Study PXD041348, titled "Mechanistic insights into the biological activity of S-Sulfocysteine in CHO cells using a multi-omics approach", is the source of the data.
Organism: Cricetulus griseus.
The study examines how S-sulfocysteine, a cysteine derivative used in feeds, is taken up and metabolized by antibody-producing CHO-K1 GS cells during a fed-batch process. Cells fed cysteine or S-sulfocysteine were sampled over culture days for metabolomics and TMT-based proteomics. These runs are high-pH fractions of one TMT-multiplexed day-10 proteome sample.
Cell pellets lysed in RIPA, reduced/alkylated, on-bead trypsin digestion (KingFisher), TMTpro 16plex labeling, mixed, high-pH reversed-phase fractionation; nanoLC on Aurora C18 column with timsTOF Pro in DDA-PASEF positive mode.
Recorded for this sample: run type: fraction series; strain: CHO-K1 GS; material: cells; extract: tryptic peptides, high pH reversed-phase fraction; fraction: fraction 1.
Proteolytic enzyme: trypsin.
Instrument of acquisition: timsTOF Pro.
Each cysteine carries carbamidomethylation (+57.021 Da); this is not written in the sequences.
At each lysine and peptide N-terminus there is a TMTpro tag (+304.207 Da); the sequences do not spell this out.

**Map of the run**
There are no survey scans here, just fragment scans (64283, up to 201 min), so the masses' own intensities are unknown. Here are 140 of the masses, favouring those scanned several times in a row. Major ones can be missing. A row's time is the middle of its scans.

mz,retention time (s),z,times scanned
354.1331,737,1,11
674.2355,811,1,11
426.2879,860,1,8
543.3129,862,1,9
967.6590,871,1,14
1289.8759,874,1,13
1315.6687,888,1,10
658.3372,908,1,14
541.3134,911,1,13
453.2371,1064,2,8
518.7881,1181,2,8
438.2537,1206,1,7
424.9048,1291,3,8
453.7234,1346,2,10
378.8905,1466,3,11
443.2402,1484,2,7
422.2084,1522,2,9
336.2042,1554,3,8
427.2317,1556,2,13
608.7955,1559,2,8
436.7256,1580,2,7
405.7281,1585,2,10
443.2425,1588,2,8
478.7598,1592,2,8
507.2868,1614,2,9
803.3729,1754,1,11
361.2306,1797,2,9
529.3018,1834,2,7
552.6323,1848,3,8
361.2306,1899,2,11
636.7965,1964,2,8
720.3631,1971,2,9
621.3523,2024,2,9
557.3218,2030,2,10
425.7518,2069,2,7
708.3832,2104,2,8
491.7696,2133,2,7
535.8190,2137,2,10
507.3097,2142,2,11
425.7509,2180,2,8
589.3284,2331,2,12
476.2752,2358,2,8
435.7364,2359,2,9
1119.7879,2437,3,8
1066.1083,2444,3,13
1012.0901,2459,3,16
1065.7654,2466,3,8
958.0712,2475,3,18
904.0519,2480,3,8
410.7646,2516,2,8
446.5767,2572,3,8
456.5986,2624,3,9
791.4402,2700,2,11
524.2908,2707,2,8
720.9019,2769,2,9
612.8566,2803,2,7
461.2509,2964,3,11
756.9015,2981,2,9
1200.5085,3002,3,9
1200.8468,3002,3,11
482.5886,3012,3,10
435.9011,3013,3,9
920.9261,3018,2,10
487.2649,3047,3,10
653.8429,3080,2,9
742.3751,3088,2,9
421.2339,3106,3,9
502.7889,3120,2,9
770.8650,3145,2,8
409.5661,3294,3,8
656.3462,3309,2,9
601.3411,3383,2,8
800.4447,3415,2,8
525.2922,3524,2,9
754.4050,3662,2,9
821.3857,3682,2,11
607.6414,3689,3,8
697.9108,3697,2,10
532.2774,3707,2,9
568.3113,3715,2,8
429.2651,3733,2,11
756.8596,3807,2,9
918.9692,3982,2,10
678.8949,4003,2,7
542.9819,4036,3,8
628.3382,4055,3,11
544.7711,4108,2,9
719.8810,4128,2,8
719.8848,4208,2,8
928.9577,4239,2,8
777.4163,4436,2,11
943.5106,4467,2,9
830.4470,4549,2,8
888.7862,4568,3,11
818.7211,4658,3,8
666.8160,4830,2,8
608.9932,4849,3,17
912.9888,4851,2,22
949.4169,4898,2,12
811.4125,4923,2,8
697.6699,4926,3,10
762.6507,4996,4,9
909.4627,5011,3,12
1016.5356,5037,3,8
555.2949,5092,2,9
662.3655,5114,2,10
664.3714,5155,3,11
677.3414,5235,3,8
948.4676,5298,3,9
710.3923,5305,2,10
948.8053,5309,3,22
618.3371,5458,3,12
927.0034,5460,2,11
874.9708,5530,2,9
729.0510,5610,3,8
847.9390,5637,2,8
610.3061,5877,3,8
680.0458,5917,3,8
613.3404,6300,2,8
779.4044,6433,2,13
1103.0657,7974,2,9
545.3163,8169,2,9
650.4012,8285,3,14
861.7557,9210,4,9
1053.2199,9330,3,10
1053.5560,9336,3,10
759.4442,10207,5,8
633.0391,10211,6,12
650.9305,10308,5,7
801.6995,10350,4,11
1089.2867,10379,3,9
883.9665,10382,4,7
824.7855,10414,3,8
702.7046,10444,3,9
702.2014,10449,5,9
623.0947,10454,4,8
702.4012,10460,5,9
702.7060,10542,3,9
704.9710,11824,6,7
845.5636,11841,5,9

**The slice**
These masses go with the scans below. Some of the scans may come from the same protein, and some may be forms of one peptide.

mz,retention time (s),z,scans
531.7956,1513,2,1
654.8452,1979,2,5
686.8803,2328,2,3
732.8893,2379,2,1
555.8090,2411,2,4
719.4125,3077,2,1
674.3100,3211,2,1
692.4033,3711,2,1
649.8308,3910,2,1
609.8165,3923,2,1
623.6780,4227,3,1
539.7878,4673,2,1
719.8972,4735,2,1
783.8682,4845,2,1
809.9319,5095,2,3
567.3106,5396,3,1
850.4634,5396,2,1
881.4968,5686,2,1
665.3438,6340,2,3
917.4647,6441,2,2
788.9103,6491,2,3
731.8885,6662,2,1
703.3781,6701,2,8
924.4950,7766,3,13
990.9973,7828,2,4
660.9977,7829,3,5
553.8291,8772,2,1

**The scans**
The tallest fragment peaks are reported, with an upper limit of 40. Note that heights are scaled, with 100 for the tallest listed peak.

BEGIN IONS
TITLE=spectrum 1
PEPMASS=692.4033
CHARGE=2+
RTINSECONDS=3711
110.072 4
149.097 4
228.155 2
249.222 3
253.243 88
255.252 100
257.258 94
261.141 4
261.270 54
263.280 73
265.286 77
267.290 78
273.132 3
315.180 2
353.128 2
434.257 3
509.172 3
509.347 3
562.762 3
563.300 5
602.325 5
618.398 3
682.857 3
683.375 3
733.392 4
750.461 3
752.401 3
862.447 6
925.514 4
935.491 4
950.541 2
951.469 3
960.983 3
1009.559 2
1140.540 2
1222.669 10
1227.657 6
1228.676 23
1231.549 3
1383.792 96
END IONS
Top hit: EEAVEAK
P(correct): 70%
Not ruled out: n/a
Protein: Elongation factor Ts, mitochondrial (Tsfm, G3HW62), if the peptide is right
Peak annotations:
| m/z | ion |
|---|---|
| 434.26 | b1 |
| 563.30 | b2 |
| 733.39 | b4 |
| 750.46 | y4 |
| 862.45 | b5 |
| 950.54 | y6 |
| 1383.79 | precursor |

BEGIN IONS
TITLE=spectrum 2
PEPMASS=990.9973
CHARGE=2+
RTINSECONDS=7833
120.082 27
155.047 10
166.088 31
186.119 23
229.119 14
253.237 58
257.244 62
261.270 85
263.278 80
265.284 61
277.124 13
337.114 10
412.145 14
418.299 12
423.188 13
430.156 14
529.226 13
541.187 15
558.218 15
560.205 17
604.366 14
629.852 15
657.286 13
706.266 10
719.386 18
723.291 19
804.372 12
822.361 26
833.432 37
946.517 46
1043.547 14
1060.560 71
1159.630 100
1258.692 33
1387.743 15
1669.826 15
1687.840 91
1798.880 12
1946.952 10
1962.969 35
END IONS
Top hit: LGEDNINVVEGNEQF
P(correct): 99%
Not ruled out: n/a
Protein: Serine protease 1 (PRSS1, P00760, Bos taurus), a common contaminant
Peak annotations:
| m/z | ion |
|---|---|
| 120.08 | imm F |
| 166.09 | y1 |
| 229.12 | int(VE) |
| 418.30 | b1 |
| 423.19 | y3 |
| 430.16 | int(EGNE) |
| 604.37 | b3 |
| 706.27 | y6-NH3 |
| 719.39 | b4 |
| 723.29 | y6 |
| 822.36 | y7 |
| 833.43 | b5 |
| 946.52 | b6 |
| 1043.55 | b7-NH3 |
| 1060.56 | b7 |
| 1159.63 | b8 |
| 1258.69 | b9 |
| 1387.74 | b10 |
| 1669.83 | b13-H2O |
| 1687.84 | b13 |
| 1798.88 | b14-NH3 |

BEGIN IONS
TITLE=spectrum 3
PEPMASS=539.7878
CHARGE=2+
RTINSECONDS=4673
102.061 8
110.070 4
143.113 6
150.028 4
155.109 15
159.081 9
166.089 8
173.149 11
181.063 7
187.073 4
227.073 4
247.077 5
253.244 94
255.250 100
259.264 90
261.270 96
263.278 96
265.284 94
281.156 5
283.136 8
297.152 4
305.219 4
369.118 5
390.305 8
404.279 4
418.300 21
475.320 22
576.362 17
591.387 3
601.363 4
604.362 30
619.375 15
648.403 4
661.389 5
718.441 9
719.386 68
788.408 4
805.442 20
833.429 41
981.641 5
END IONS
Relative to scan 2, the neutral mass is about 902.42 Da lighter. Shared peaks include scan 2's b1, b3, b4 and b5.
Top hit: LGEDNIN
P(correct): 90%
Not ruled out: n/a
Protein: Serine protease 1 (PRSS1, P00760, Bos taurus), a common contaminant
Peak annotations:
| m/z | ion |
|---|---|
| 390.31 | a1 |
| 418.30 | b1 |
| 475.32 | b2 |
| 576.36 | a3 |
| 604.36 | b3 |
| 719.39 | b4 |
| 805.44 | a5 |
| 833.43 | b5 |

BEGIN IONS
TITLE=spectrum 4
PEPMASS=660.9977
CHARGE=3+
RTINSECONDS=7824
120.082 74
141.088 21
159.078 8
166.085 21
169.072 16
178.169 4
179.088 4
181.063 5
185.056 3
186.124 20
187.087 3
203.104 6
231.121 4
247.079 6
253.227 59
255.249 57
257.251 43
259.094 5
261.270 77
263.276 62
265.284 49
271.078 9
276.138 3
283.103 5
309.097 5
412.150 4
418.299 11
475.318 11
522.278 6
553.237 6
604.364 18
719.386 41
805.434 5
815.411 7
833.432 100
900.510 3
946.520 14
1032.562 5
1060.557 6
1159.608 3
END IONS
Same neutral mass as scan 2, at another charge and at about the same time. Recurring here: that scan's b1, b3, b4, b5, b6, b7, b8 and y1.
Top hit: LGEDNINVVEGNEQF
P(correct): 99%
Not ruled out: n/a
Protein: Serine protease 1 (PRSS1, P00760, Bos taurus), a common contaminant
Peak annotations:
| m/z | ion |
|---|---|
| 120.08 | imm F |
| 166.09 | y1 |
| 418.30 | b1 |
| 475.32 | b2 |
| 604.36 | b3 |
| 719.39 | b4 |
| 805.43 | a5 |
| 815.41 | b5-H2O |
| 833.43 | b5 |
| 946.52 | b6 |
| 1032.56 | a7 |
| 1060.56 | b7 |
| 1159.61 | b8 |

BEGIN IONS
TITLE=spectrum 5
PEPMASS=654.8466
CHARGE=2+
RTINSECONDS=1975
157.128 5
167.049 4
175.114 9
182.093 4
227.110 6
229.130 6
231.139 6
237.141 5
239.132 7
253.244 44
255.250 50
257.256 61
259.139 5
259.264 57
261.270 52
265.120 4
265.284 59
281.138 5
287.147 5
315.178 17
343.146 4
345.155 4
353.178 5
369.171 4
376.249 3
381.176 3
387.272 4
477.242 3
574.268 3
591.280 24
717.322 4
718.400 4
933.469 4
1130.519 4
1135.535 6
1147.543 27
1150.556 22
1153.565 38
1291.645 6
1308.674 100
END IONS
Top hit: AINDNTNSR
P(correct): 90%
Not ruled out: n/a
Protein: Transmembrane emp24 domain-containing protein 2 (TMED2, P49020)
Peak annotations:
| m/z | ion |
|---|---|
| 376.25 | b1 |
| 477.24 | y4 |
| 574.27 | y5-NH3 |
| 591.28 | y5 |
| 718.40 | b4 |
| 1308.67 | precursor |

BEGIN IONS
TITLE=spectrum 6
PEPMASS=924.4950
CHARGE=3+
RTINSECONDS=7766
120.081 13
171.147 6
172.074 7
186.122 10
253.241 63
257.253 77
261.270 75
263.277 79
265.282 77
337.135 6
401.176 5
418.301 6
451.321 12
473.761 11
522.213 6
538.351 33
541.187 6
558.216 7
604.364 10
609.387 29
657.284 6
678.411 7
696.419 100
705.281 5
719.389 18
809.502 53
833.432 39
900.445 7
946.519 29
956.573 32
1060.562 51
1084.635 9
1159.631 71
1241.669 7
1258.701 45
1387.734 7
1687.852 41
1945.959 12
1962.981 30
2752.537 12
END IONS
Compared with scan 2, the neutral mass is about 790.48 Da heavier. Recurring here: that scan's b4, b5, b6, b7, b8, b9, b10 and b13. Shifted by that mass: that scan's y1 to 956.57 (y6 here).
Top hit: LGEDNINVVEGNEQFISASK
P(correct): 99%
Not ruled out: n/a
Protein: Serine protease 1 (PRSS1, P00760, Bos taurus), a common contaminant
Peak annotations:
| m/z | ion |
|---|---|
| 120.08 | imm F |
| 172.07 | int(GN) |
| 418.30 | b1 |
| 451.32 | y1 |
| 538.35 | y2 |
| 604.36 | b3 |
| 609.39 | y3 |
| 678.41 | y4-H2O |
| 696.42 | y4 |
| 719.39 | b4 |
| 809.50 | y5 |
| 833.43 | b5 |
| 946.52 | b6 |
| 956.57 | y6 |
| 1060.56 | b7 |
| 1084.64 | y7 |
| 1159.63 | b8 |
| 1241.67 | b9-NH3 |
| 1258.70 | b9 |
| 1387.73 | b10 |
| 1687.85 | b13 |
| 1945.96 | b15-NH3 |
| 1962.98 | b15 |

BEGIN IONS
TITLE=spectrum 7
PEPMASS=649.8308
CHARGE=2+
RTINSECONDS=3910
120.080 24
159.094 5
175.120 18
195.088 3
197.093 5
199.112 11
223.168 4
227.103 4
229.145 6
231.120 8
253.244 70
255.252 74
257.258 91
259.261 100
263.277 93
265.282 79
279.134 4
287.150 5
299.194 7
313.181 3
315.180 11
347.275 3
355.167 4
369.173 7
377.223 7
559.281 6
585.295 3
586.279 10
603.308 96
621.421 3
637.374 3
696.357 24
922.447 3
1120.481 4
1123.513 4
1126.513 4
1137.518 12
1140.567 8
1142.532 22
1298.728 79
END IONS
Top hit: FEDPETTR
P(correct): 40%
Not ruled out: n/a
Protein: Eukaryotic translation initiation factor 3 subunit E (Eif3e, A0A8C2LQW5), if the peptide is right
Peak annotations:
| m/z | ion |
|---|---|
| 120.08 | imm F |
| 175.12 | y1 |
| 585.30 | y5-H2O |
| 586.28 | y5-NH3 |
| 603.31 | y5 |
| 696.36 | b3 |
| 922.45 | b5 |

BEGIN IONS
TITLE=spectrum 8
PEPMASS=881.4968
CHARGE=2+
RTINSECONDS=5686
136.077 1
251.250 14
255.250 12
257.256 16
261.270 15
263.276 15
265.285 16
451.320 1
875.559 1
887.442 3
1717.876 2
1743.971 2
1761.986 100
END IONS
Top hit: SSGTSYPDVLK
P(correct): 60%
Not ruled out: n/a
Protein: Serine protease 1 (PRSS1, P00760, Bos taurus), a common contaminant, if the peptide is right
Peak annotations:
| m/z | ion |
|---|---|
| 136.08 | imm Y |
| 451.32 | y1 |
| 875.56 | y5 |
| 887.44 | b6 |
| 1761.99 | precursor |

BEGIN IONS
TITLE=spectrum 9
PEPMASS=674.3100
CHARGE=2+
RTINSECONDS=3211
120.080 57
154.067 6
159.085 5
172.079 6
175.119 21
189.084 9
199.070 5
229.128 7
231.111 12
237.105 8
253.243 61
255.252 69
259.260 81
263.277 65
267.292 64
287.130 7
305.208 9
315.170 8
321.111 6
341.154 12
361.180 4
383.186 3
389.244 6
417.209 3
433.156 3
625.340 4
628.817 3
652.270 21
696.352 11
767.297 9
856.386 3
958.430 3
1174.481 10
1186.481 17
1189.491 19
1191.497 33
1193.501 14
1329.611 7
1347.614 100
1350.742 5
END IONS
Top hit: FEDCTSER
P(correct): 99%
Not ruled out: n/a
Protein: RNA helicase (H671_1g3327, A0A061II28)
Peak annotations:
| m/z | ion |
|---|---|
| 120.08 | imm F |
| 175.12 | y1 |
| 652.27 | y5 |
| 696.35 | b3 |
| 767.30 | y6 |
| 856.39 | b4 |
| 1347.61 | precursor |

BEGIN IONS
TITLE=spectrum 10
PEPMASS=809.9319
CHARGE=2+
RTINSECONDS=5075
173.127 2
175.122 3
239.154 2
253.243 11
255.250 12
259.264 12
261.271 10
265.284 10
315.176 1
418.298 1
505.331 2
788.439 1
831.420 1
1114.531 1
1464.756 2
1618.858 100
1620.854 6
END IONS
Top hit: LSPGETPEESLR
P(correct): 90%
Not ruled out: n/a
Protein: RNA helicase (H671_1g3327, A0A061II28)
Peak annotations:
| m/z | ion |
|---|---|
| 175.12 | y1 |
| 418.30 | b1 |
| 505.33 | b2 |
| 788.44 | b5 |
| 831.42 | y7 |
| 1114.53 | y10 |
| 1618.86 | precursor |

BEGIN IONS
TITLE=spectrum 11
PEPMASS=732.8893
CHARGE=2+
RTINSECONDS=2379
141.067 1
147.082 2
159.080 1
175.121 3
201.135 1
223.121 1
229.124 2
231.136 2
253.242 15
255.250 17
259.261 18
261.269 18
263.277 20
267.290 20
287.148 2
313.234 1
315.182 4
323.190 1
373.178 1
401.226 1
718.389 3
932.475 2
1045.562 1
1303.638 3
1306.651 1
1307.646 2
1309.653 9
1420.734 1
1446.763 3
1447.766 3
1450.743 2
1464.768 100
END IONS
Top hit: ANQEGGAISGTR
P(correct): 90%
Not ruled out: n/a
Protein: Low density lipoprotein receptor adapter protein 1 (Ldlrap1, A0A3L7I8I1)
Peak annotations:
| m/z | ion |
|---|---|
| 175.12 | y1 |
| 315.18 | y3-H2O |
| 718.39 | y8 |
| 932.48 | b7 |
| 1045.56 | b8 |
| 1464.77 | precursor |

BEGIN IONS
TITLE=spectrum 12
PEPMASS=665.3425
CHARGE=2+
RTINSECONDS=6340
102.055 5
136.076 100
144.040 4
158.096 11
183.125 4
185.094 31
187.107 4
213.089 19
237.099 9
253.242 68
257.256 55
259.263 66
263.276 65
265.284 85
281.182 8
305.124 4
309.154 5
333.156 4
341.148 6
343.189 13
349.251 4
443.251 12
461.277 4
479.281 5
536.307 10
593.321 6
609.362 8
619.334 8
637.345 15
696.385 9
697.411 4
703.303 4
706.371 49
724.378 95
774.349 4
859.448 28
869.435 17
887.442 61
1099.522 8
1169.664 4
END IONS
Top hit: SSGTSYPDVL
P(correct): 99%
Not ruled out: n/a
Protein: Serine protease 1 (PRSS1, P00760, Bos taurus), a common contaminant
Peak annotations:
| m/z | ion |
|---|---|
| 136.08 | imm Y |
| 185.09 | int(PD-CO) |
| 213.09 | int(PD) |
| 443.25 | y4 |
| 461.28 | b2-H2O |
| 479.28 | b2 |
| 536.31 | b3 |
| 619.33 | b4-H2O |
| 637.35 | b4 |
| 696.39 | a5 |
| 706.37 | b5-H2O |
| 724.38 | b5 |
| 859.45 | a6 |
| 869.44 | b6-H2O |
| 887.44 | b6 |
| 1099.52 | b8 |

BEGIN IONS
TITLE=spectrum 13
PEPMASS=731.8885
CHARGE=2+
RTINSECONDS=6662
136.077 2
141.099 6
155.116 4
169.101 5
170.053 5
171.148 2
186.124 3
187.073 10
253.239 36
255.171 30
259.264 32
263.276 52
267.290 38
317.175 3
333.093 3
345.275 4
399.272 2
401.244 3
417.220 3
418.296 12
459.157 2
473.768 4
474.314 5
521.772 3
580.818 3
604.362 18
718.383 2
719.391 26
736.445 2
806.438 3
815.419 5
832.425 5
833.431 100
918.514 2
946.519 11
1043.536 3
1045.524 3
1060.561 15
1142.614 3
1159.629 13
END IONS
Compared with scan 3, this peptide measures about 384.20 Da heavier. The peaks in common include that scan's b1, b3, b4 and b5.
Top hit: LGEDNINVVEG
P(correct): 99%
Not ruled out: n/a
Protein: Serine protease 1 (PRSS1, P00760, Bos taurus), a common contaminant
Peak annotations:
| m/z | ion |
|---|---|
| 187.07 | y2-H2O |
| 418.30 | b1 |
| 604.36 | b3 |
| 719.39 | b4 |
| 815.42 | b5-H2O |
| 833.43 | b5 |
| 946.52 | b6 |
| 1043.54 | b7-NH3 |
| 1060.56 | b7 |
| 1142.61 | b8-NH3 |
| 1159.63 | b8 |

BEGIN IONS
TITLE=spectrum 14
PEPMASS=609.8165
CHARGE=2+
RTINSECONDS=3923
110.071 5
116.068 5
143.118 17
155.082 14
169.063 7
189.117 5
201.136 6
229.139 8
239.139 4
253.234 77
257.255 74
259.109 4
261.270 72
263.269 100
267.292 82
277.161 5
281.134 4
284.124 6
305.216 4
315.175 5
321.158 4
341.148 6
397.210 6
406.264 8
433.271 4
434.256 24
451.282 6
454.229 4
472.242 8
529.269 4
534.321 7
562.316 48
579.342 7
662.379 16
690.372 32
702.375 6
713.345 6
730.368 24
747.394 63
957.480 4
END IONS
Top hit: EQQGPEGGI
P(correct): 99%
Not ruled out: n/a
Protein: Glutamine-dependent NAD(+) synthetase (Nadsyn1, G3HQ62)
Peak annotations:
| m/z | ion |
|---|---|
| 284.12 | int(GPE) |
| 305.22 | cleaved tag |
| 341.15 | int(GPEG) |
| 406.26 | a1 |
| 434.26 | b1 |
| 454.23 | y5-H2O |
| 472.24 | y5 |
| 534.32 | a2 |
| 562.32 | b2 |
| 662.38 | a3 |
| 690.37 | b3 |
| 730.37 | b4-NH3 |
| 747.39 | b4 |

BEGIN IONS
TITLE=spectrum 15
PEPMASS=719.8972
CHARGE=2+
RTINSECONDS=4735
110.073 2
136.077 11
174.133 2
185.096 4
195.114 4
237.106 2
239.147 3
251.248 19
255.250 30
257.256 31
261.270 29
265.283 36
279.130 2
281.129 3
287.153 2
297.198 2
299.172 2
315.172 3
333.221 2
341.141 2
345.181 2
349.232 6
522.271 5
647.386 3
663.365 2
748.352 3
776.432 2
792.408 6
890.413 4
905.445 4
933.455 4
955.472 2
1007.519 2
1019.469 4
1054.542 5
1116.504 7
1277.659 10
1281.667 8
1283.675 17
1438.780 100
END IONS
Top hit: QTEEYVLPR
P(correct): 90%
Not ruled out: n/a
Protein: Glutamine-dependent NAD(+) synthetase (Nadsyn1, G3HQ62)
Peak annotations:
| m/z | ion |
|---|---|
| 136.08 | imm Y |
| 647.39 | y5 |
| 663.37 | b3 |
| 776.43 | y6 |
| 792.41 | b4 |
| 955.47 | b5 |
| 1054.54 | b6 |

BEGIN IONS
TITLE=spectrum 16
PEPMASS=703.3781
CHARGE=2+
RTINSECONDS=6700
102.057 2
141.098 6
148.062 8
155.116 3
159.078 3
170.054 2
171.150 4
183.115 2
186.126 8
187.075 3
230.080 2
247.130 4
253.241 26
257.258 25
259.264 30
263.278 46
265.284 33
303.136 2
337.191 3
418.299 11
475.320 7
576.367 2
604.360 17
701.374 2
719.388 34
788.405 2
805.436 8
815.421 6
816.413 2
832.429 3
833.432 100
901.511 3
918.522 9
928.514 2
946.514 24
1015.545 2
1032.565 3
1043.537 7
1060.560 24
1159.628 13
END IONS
Relative to scan 13, the neutral mass is about 57.02 Da lighter. Recurring here: scan 13's b1, b3, b4, b5, b6, b7 and b8.
Top hit: LGEDNINVVE
P(correct): 99%
Not ruled out: n/a
Protein: Serine protease 1 (PRSS1, P00760, Bos taurus), a common contaminant
Peak annotations:
| m/z | ion |
|---|---|
| 148.06 | y1 |
| 247.13 | y2 |
| 418.30 | b1 |
| 475.32 | b2 |
| 576.37 | a3 |
| 604.36 | b3 |
| 701.37 | b4-H2O |
| 719.39 | b4 |
| 805.44 | a5 |
| 815.42 | b5-H2O |
| 816.41 | b5-NH3 |
| 833.43 | b5 |
| 918.52 | a6 |
| 928.51 | b6-H2O |
| 946.51 | b6 |
| 1032.57 | a7 |
| 1043.54 | b7-NH3 |
| 1060.56 | b7 |
| 1159.63 | b8 |

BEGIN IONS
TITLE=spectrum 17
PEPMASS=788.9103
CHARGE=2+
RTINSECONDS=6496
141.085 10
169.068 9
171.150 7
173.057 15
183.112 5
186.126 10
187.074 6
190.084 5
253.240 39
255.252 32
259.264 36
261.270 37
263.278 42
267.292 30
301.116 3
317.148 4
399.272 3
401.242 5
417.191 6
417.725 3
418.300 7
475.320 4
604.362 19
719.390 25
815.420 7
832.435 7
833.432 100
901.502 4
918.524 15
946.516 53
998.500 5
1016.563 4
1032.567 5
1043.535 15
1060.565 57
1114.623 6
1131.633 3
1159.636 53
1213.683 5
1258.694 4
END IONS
Relative to scan 13, this peptide measures about 114.04 Da heavier. The peaks in common include scan 13's b1, b3, b4, b5, b6, b7 and b8.
Top hit: LGEDNINVVEGN
P(correct): 99%
Not ruled out: n/a
Protein: Serine protease 1 (PRSS1, P00760, Bos taurus), a common contaminant
Peak annotations:
| m/z | ion |
|---|---|
| 173.06 | y2-NH3 |
| 190.08 | y2 |
| 301.12 | y3-H2O |
| 418.30 | b1 |
| 475.32 | b2 |
| 604.36 | b3 |
| 719.39 | b4 |
| 815.42 | b5-H2O |
| 833.43 | b5 |
| 918.52 | a6 |
| 946.52 | b6 |
| 1032.57 | a7 |
| 1043.54 | b7-NH3 |
| 1060.57 | b7 |
| 1131.63 | a8 |
| 1159.64 | b8 |
| 1258.69 | b9 |

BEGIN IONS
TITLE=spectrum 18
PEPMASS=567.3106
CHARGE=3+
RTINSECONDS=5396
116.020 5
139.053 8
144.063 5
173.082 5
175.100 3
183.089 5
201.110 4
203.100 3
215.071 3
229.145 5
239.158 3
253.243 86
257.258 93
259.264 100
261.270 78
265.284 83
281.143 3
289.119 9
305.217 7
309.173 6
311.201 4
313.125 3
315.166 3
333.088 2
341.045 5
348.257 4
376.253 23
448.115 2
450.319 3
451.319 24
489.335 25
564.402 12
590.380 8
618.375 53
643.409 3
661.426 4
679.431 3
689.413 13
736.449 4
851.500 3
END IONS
Top hit: ALEACDGDLK
P(correct): 99%
Not ruled out: n/a
Protein: Elongation factor Ts, mitochondrial (Tsfm, G3HW62)
Peak annotations:
| m/z | ion |
|---|---|
| 333.09 | int(CDG) |
| 348.26 | a1 |
| 376.25 | b1 |
| 448.12 | int(CDGD) |
| 451.32 | y1 |
| 489.34 | b2 |
| 564.40 | y2 |
| 590.38 | a3 |
| 618.38 | b3 |
| 661.43 | y3-H2O |
| 679.43 | y3 |
| 689.41 | b4 |
| 736.45 | y4 |

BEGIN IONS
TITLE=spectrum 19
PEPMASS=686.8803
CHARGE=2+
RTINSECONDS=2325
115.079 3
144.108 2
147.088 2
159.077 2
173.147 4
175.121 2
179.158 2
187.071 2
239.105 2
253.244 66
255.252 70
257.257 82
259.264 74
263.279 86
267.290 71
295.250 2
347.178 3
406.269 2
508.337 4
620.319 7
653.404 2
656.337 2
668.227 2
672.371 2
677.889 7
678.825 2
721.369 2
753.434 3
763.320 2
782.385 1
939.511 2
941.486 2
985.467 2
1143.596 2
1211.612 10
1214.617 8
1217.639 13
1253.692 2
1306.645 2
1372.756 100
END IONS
Top hit: EGETGSGK
P(correct): 50%
Not ruled out: n/a
Protein: RNA helicase (H671_1g3327, A0A061II28), if the peptide is right
Peak annotations:
| m/z | ion |
|---|---|
| 406.27 | a1 |
| 508.34 | y2 |
| 620.32 | b3 |
| 677.89 | precursor-H2O^2 |
| 721.37 | b4 |
| 753.43 | y5 |
| 939.51 | y7 |
| 1372.76 | precursor |

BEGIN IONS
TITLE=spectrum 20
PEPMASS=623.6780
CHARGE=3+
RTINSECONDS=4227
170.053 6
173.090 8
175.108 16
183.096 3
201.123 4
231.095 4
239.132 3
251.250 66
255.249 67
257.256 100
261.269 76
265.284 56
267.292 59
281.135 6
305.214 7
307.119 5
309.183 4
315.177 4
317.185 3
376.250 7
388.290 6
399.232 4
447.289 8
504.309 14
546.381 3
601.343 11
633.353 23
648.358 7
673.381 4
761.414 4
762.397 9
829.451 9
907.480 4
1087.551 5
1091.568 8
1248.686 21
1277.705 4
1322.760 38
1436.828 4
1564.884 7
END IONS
Top hit: AAGEQEKLEATN
P(correct): 85%
Not ruled out: n/a
Protein: RNA helicase (H671_1g3327, A0A061II28)
Peak annotations:
| m/z | ion |
|---|---|
| 305.21 | cleaved tag |
| 376.25 | b1 |
| 447.29 | b2 |
| 504.31 | b3 |
| 633.35 | b4 |
| 761.41 | b5 |
| 1322.76 | b7 |
| 1564.88 | b9 |

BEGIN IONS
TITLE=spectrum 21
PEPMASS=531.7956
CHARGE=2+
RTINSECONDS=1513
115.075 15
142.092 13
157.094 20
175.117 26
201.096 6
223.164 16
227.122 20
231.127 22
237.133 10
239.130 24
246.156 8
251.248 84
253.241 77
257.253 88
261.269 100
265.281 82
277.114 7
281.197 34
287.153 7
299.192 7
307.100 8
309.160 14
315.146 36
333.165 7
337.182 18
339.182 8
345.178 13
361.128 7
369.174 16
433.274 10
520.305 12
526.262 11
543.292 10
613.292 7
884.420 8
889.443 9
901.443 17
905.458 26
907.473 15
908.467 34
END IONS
Top hit: QSPAEAR
P(correct): 90%
Not ruled out: n/a
Protein: RNA helicase (H671_1g3327, A0A061II28)
Peak annotations:
| m/z | ion |
|---|---|
| 175.12 | y1 |
| 246.16 | y2 |
| 433.27 | b1 |
| 520.31 | b2 |
| 526.26 | y5-NH3 |
| 543.29 | y5 |
| 613.29 | y6-NH3 |

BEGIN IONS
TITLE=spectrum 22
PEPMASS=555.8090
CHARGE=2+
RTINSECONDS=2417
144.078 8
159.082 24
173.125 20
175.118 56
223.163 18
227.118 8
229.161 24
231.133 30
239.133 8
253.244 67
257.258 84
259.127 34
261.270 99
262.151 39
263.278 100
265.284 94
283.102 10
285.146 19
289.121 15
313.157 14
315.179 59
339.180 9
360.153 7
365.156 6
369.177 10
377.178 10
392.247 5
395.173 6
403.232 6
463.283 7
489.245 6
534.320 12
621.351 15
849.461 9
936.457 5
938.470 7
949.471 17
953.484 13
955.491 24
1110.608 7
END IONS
Top hit: SAASLN[Deamidated]SR
P(correct): 99%
Not ruled out: n/a
Protein: Serine protease 1 (PRSS1, P00760, Bos taurus), a common contaminant
Peak annotations:
| m/z | ion |
|---|---|
| 175.12 | y1 |
| 262.15 | y2 |
| 360.15 | y3-NH3 |
| 377.18 | y3 |
| 392.25 | b1 |
| 463.28 | b2 |
| 534.32 | b3 |
| 621.35 | b4 |
| 849.46 | b6 |
| 1110.61 | precursor |

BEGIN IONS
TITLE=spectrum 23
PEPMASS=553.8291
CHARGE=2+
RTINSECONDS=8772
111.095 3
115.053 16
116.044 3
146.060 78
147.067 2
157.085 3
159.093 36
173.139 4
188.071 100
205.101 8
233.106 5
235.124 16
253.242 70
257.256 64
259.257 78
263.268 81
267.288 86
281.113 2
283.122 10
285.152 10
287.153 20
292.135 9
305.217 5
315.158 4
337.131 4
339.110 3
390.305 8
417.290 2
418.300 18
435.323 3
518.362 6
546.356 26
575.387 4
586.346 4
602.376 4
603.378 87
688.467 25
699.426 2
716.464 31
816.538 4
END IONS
Top hit: LQGIVSW
P(correct): 95%
Not ruled out: n/a
Protein: Serine protease 1 (PRSS1, P00760, Bos taurus), a common contaminant
Peak annotations:
| m/z | ion |
|---|---|
| 159.09 | imm W |
| 205.10 | y1 |
| 292.14 | y2 |
| 305.22 | cleaved tag |
| 390.31 | a1 |
| 418.30 | b1 |
| 518.36 | a2 |
| 546.36 | b2 |
| 575.39 | a3 |
| 586.35 | b3-NH3 |
| 603.38 | b3 |
| 688.47 | a4 |
| 699.43 | b4-NH3 |
| 716.46 | b4 |

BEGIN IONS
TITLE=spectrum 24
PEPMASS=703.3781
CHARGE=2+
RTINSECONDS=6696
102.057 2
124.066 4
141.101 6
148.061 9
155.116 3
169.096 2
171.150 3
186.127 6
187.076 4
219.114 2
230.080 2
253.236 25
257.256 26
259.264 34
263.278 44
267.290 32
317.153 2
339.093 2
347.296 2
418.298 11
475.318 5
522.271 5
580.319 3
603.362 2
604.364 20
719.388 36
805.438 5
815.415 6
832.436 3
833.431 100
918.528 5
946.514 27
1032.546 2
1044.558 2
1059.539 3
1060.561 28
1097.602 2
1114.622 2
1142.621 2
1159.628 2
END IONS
Same precursor as scan 16 and at about the same time. The peaks in common include that scan's b2, b3, b4, b5, b6, b7, b8 and y1.
Top hit: LGEDNINVVE
P(correct): 99%
Not ruled out: n/a
Protein: Serine protease 1 (PRSS1, P00760, Bos taurus), a common contaminant
Peak annotations:
| m/z | ion |
|---|---|
| 148.06 | y1 |
| 418.30 | b1 |
| 475.32 | b2 |
| 604.36 | b3 |
| 719.39 | b4 |
| 805.44 | a5 |
| 815.42 | b5-H2O |
| 833.43 | b5 |
| 946.51 | b6 |
| 1060.56 | b7 |
| 1159.63 | b8 |

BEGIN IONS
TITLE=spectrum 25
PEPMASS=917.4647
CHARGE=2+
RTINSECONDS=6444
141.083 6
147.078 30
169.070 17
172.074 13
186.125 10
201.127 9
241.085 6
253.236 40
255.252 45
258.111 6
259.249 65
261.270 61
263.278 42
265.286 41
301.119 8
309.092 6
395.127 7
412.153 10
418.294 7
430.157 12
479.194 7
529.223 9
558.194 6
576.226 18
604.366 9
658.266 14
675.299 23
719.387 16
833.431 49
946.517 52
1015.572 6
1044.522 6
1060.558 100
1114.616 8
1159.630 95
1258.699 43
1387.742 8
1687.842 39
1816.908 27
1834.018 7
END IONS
Against scan 4, this peptide measures about 147.06 Da lighter. Shared peaks include that scan's b1, b3, b4, b5, b6, b7 and b8.
Top hit: LGEDNINVVEGNEQ
P(correct): 99%
Not ruled out: n/a
Protein: Serine protease 1 (PRSS1, P00760, Bos taurus), a common contaminant
Peak annotations:
| m/z | ion |
|---|---|
| 147.08 | y1 |
| 258.11 | y2-H2O |
| 418.29 | b1 |
| 430.16 | y4-NH3 |
| 576.23 | y5 |
| 604.37 | b3 |
| 658.27 | y6-NH3 |
| 675.30 | y6 |
| 719.39 | b4 |
| 833.43 | b5 |
| 946.52 | b6 |
| 1060.56 | b7 |
| 1159.63 | b8 |
| 1258.70 | b9 |
| 1387.74 | b10 |
| 1687.84 | b13 |

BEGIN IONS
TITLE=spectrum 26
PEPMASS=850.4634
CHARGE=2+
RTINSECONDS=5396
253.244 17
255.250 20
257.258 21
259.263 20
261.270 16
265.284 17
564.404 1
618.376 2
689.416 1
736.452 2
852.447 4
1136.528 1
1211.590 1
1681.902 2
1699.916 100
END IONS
Same neutral mass as scan 18, in a different charge state and at about the same time. Shared peaks include scan 18's b3, b4, y2 and y4.
Top hit: ALEACDGDLK
P(correct): 90%
Not ruled out: n/a
Protein: Elongation factor Ts, mitochondrial (Tsfm, G3HW62)
Peak annotations:
| m/z | ion |
|---|---|
| 564.40 | y2 |
| 618.38 | b3 |
| 689.42 | b4 |
| 736.45 | y4 |
| 1136.53 | b8 |
| 1211.59 | y8 |
| 1699.92 | precursor |

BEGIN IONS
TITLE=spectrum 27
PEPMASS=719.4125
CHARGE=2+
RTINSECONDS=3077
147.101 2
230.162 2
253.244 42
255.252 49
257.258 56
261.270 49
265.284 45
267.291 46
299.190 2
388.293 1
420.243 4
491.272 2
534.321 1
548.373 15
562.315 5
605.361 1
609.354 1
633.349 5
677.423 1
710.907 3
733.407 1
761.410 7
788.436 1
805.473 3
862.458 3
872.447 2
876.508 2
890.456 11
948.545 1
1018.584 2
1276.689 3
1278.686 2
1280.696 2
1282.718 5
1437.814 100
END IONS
Top hit: DAAAQEPK
P(correct): 90%
Not ruled out: n/a
Protein: RNA helicase (H671_1g3327, A0A061II28)
Peak annotations:
| m/z | ion |
|---|---|
| 420.24 | b1 |
| 491.27 | b2 |
| 534.32 | a3 |
| 548.37 | y2 |
| 562.32 | b3 |
| 605.36 | a4 |
| 633.35 | b4 |
| 677.42 | y3 |
| 710.91 | precursor-NH3^2 |
| 761.41 | b5 |
| 788.44 | y4-NH3 |
| 805.47 | y4 |
| 862.46 | a6 |
| 872.45 | b6-H2O |
| 876.51 | y5 |
| 890.46 | b6 |
| 1018.58 | y7 |
| 1437.81 | precursor |

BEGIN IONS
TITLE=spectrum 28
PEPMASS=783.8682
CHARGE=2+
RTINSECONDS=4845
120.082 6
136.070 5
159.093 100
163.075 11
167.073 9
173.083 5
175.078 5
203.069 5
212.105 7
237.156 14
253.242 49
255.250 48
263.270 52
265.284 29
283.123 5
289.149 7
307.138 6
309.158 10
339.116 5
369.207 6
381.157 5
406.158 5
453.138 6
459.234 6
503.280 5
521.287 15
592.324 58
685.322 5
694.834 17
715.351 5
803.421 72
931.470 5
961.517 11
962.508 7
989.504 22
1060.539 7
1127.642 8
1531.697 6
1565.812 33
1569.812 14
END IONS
Top hit: SEAPNWATQDSG
P(correct): 99%
Not ruled out: n/a
Protein: Eukaryotic translation initiation factor 3 subunit E (Eif3e, A0A8C2LQW5)
Peak annotations:
| m/z | ion |
|---|---|
| 159.09 | imm W |
| 212.11 | int(PN) |
| 406.16 | y4 |
| 503.28 | b2-H2O |
| 521.29 | b2 |
| 592.32 | b3 |
| 803.42 | b5 |
| 989.50 | b6 |
| 1060.54 | b7 |

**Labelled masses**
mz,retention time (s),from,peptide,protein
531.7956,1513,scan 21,QSPAEAR,RNA helicase (A0A061II28)
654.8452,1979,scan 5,AINDNTNSR,TMED2
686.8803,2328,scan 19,EGETGSGK (uncertain),"RNA helicase (A0A061II28), if the peptide is right"
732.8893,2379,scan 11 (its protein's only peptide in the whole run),ANQEGGAISGTR,Ldlrap1 (rests on one peptide)
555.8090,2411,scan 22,SAASLN[Deamidated]SR,"PRSS1 of Bos taurus, a contaminant"
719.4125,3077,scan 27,DAAAQEPK,RNA helicase (A0A061II28)
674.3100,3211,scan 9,FEDCTSER,RNA helicase (A0A061II28)
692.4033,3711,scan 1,EEAVEAK (uncertain),"Tsfm, if the peptide is right"
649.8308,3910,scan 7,FEDPETTR (only a guess),"Eif3e, if the peptide is right"
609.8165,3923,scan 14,EQQGPEGGI,Nadsyn1
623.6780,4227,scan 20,AAGEQEKLEATN,RNA helicase (A0A061II28)
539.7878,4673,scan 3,LGEDNIN,"PRSS1 of Bos taurus, a contaminant"
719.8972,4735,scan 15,QTEEYVLPR,Nadsyn1
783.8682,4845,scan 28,SEAPNWATQDSG,Eif3e
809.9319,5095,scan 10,LSPGETPEESLR,RNA helicase (A0A061II28)
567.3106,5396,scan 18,ALEACDGDLK,Tsfm
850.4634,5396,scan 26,ALEACDGDLK,Tsfm
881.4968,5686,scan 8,SSGTSYPDVLK (uncertain),"PRSS1 of Bos taurus, a contaminant, if the peptide is right"
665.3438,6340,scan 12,SSGTSYPDVL,"PRSS1 of Bos taurus, a contaminant"
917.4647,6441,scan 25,LGEDNINVVEGNEQ,"PRSS1 of Bos taurus, a contaminant"
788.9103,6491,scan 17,LGEDNINVVEGN,"PRSS1 of Bos taurus, a contaminant"
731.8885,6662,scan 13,LGEDNINVVEG,"PRSS1 of Bos taurus, a contaminant"
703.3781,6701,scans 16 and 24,LGEDNINVVE,"PRSS1 of Bos taurus, a contaminant"
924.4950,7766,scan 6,LGEDNINVVEGNEQFISASK,"PRSS1 of Bos taurus, a contaminant"
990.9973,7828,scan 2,LGEDNINVVEGNEQF,"PRSS1 of Bos taurus, a contaminant"
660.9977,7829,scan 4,LGEDNINVVEGNEQF,"PRSS1 of Bos taurus, a contaminant"
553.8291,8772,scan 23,LQGIVSW,"PRSS1 of Bos taurus, a contaminant"

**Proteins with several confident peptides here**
- Scans 2, 3, 4, 6, 12, 13, 16, 17, 22, 23, 24 and 25: 10 peptides of Serine protease 1 (PRSS1, P00760, Bos taurus), a common contaminant. These scans cover residues 73-92, 115-122, 149-158 and 210-216 of its 246 residues. Scan 8 may belong here too.
- Scans 9, 10, 20, 21 and 27: 5 peptides of RNA helicase (H671_1g3327, A0A061II28). These scans cover residues 173-179, 193-204, 506-517, 566-573 and 705-712 of its 1169 residues. Scan 19 may belong here too.
- Scans 14 and 15: 2 peptides of Glutamine-dependent NAD(+) synthetase (Nadsyn1, G3HQ62). These scans cover residues 137-145 and 698-706 of its 706 residues.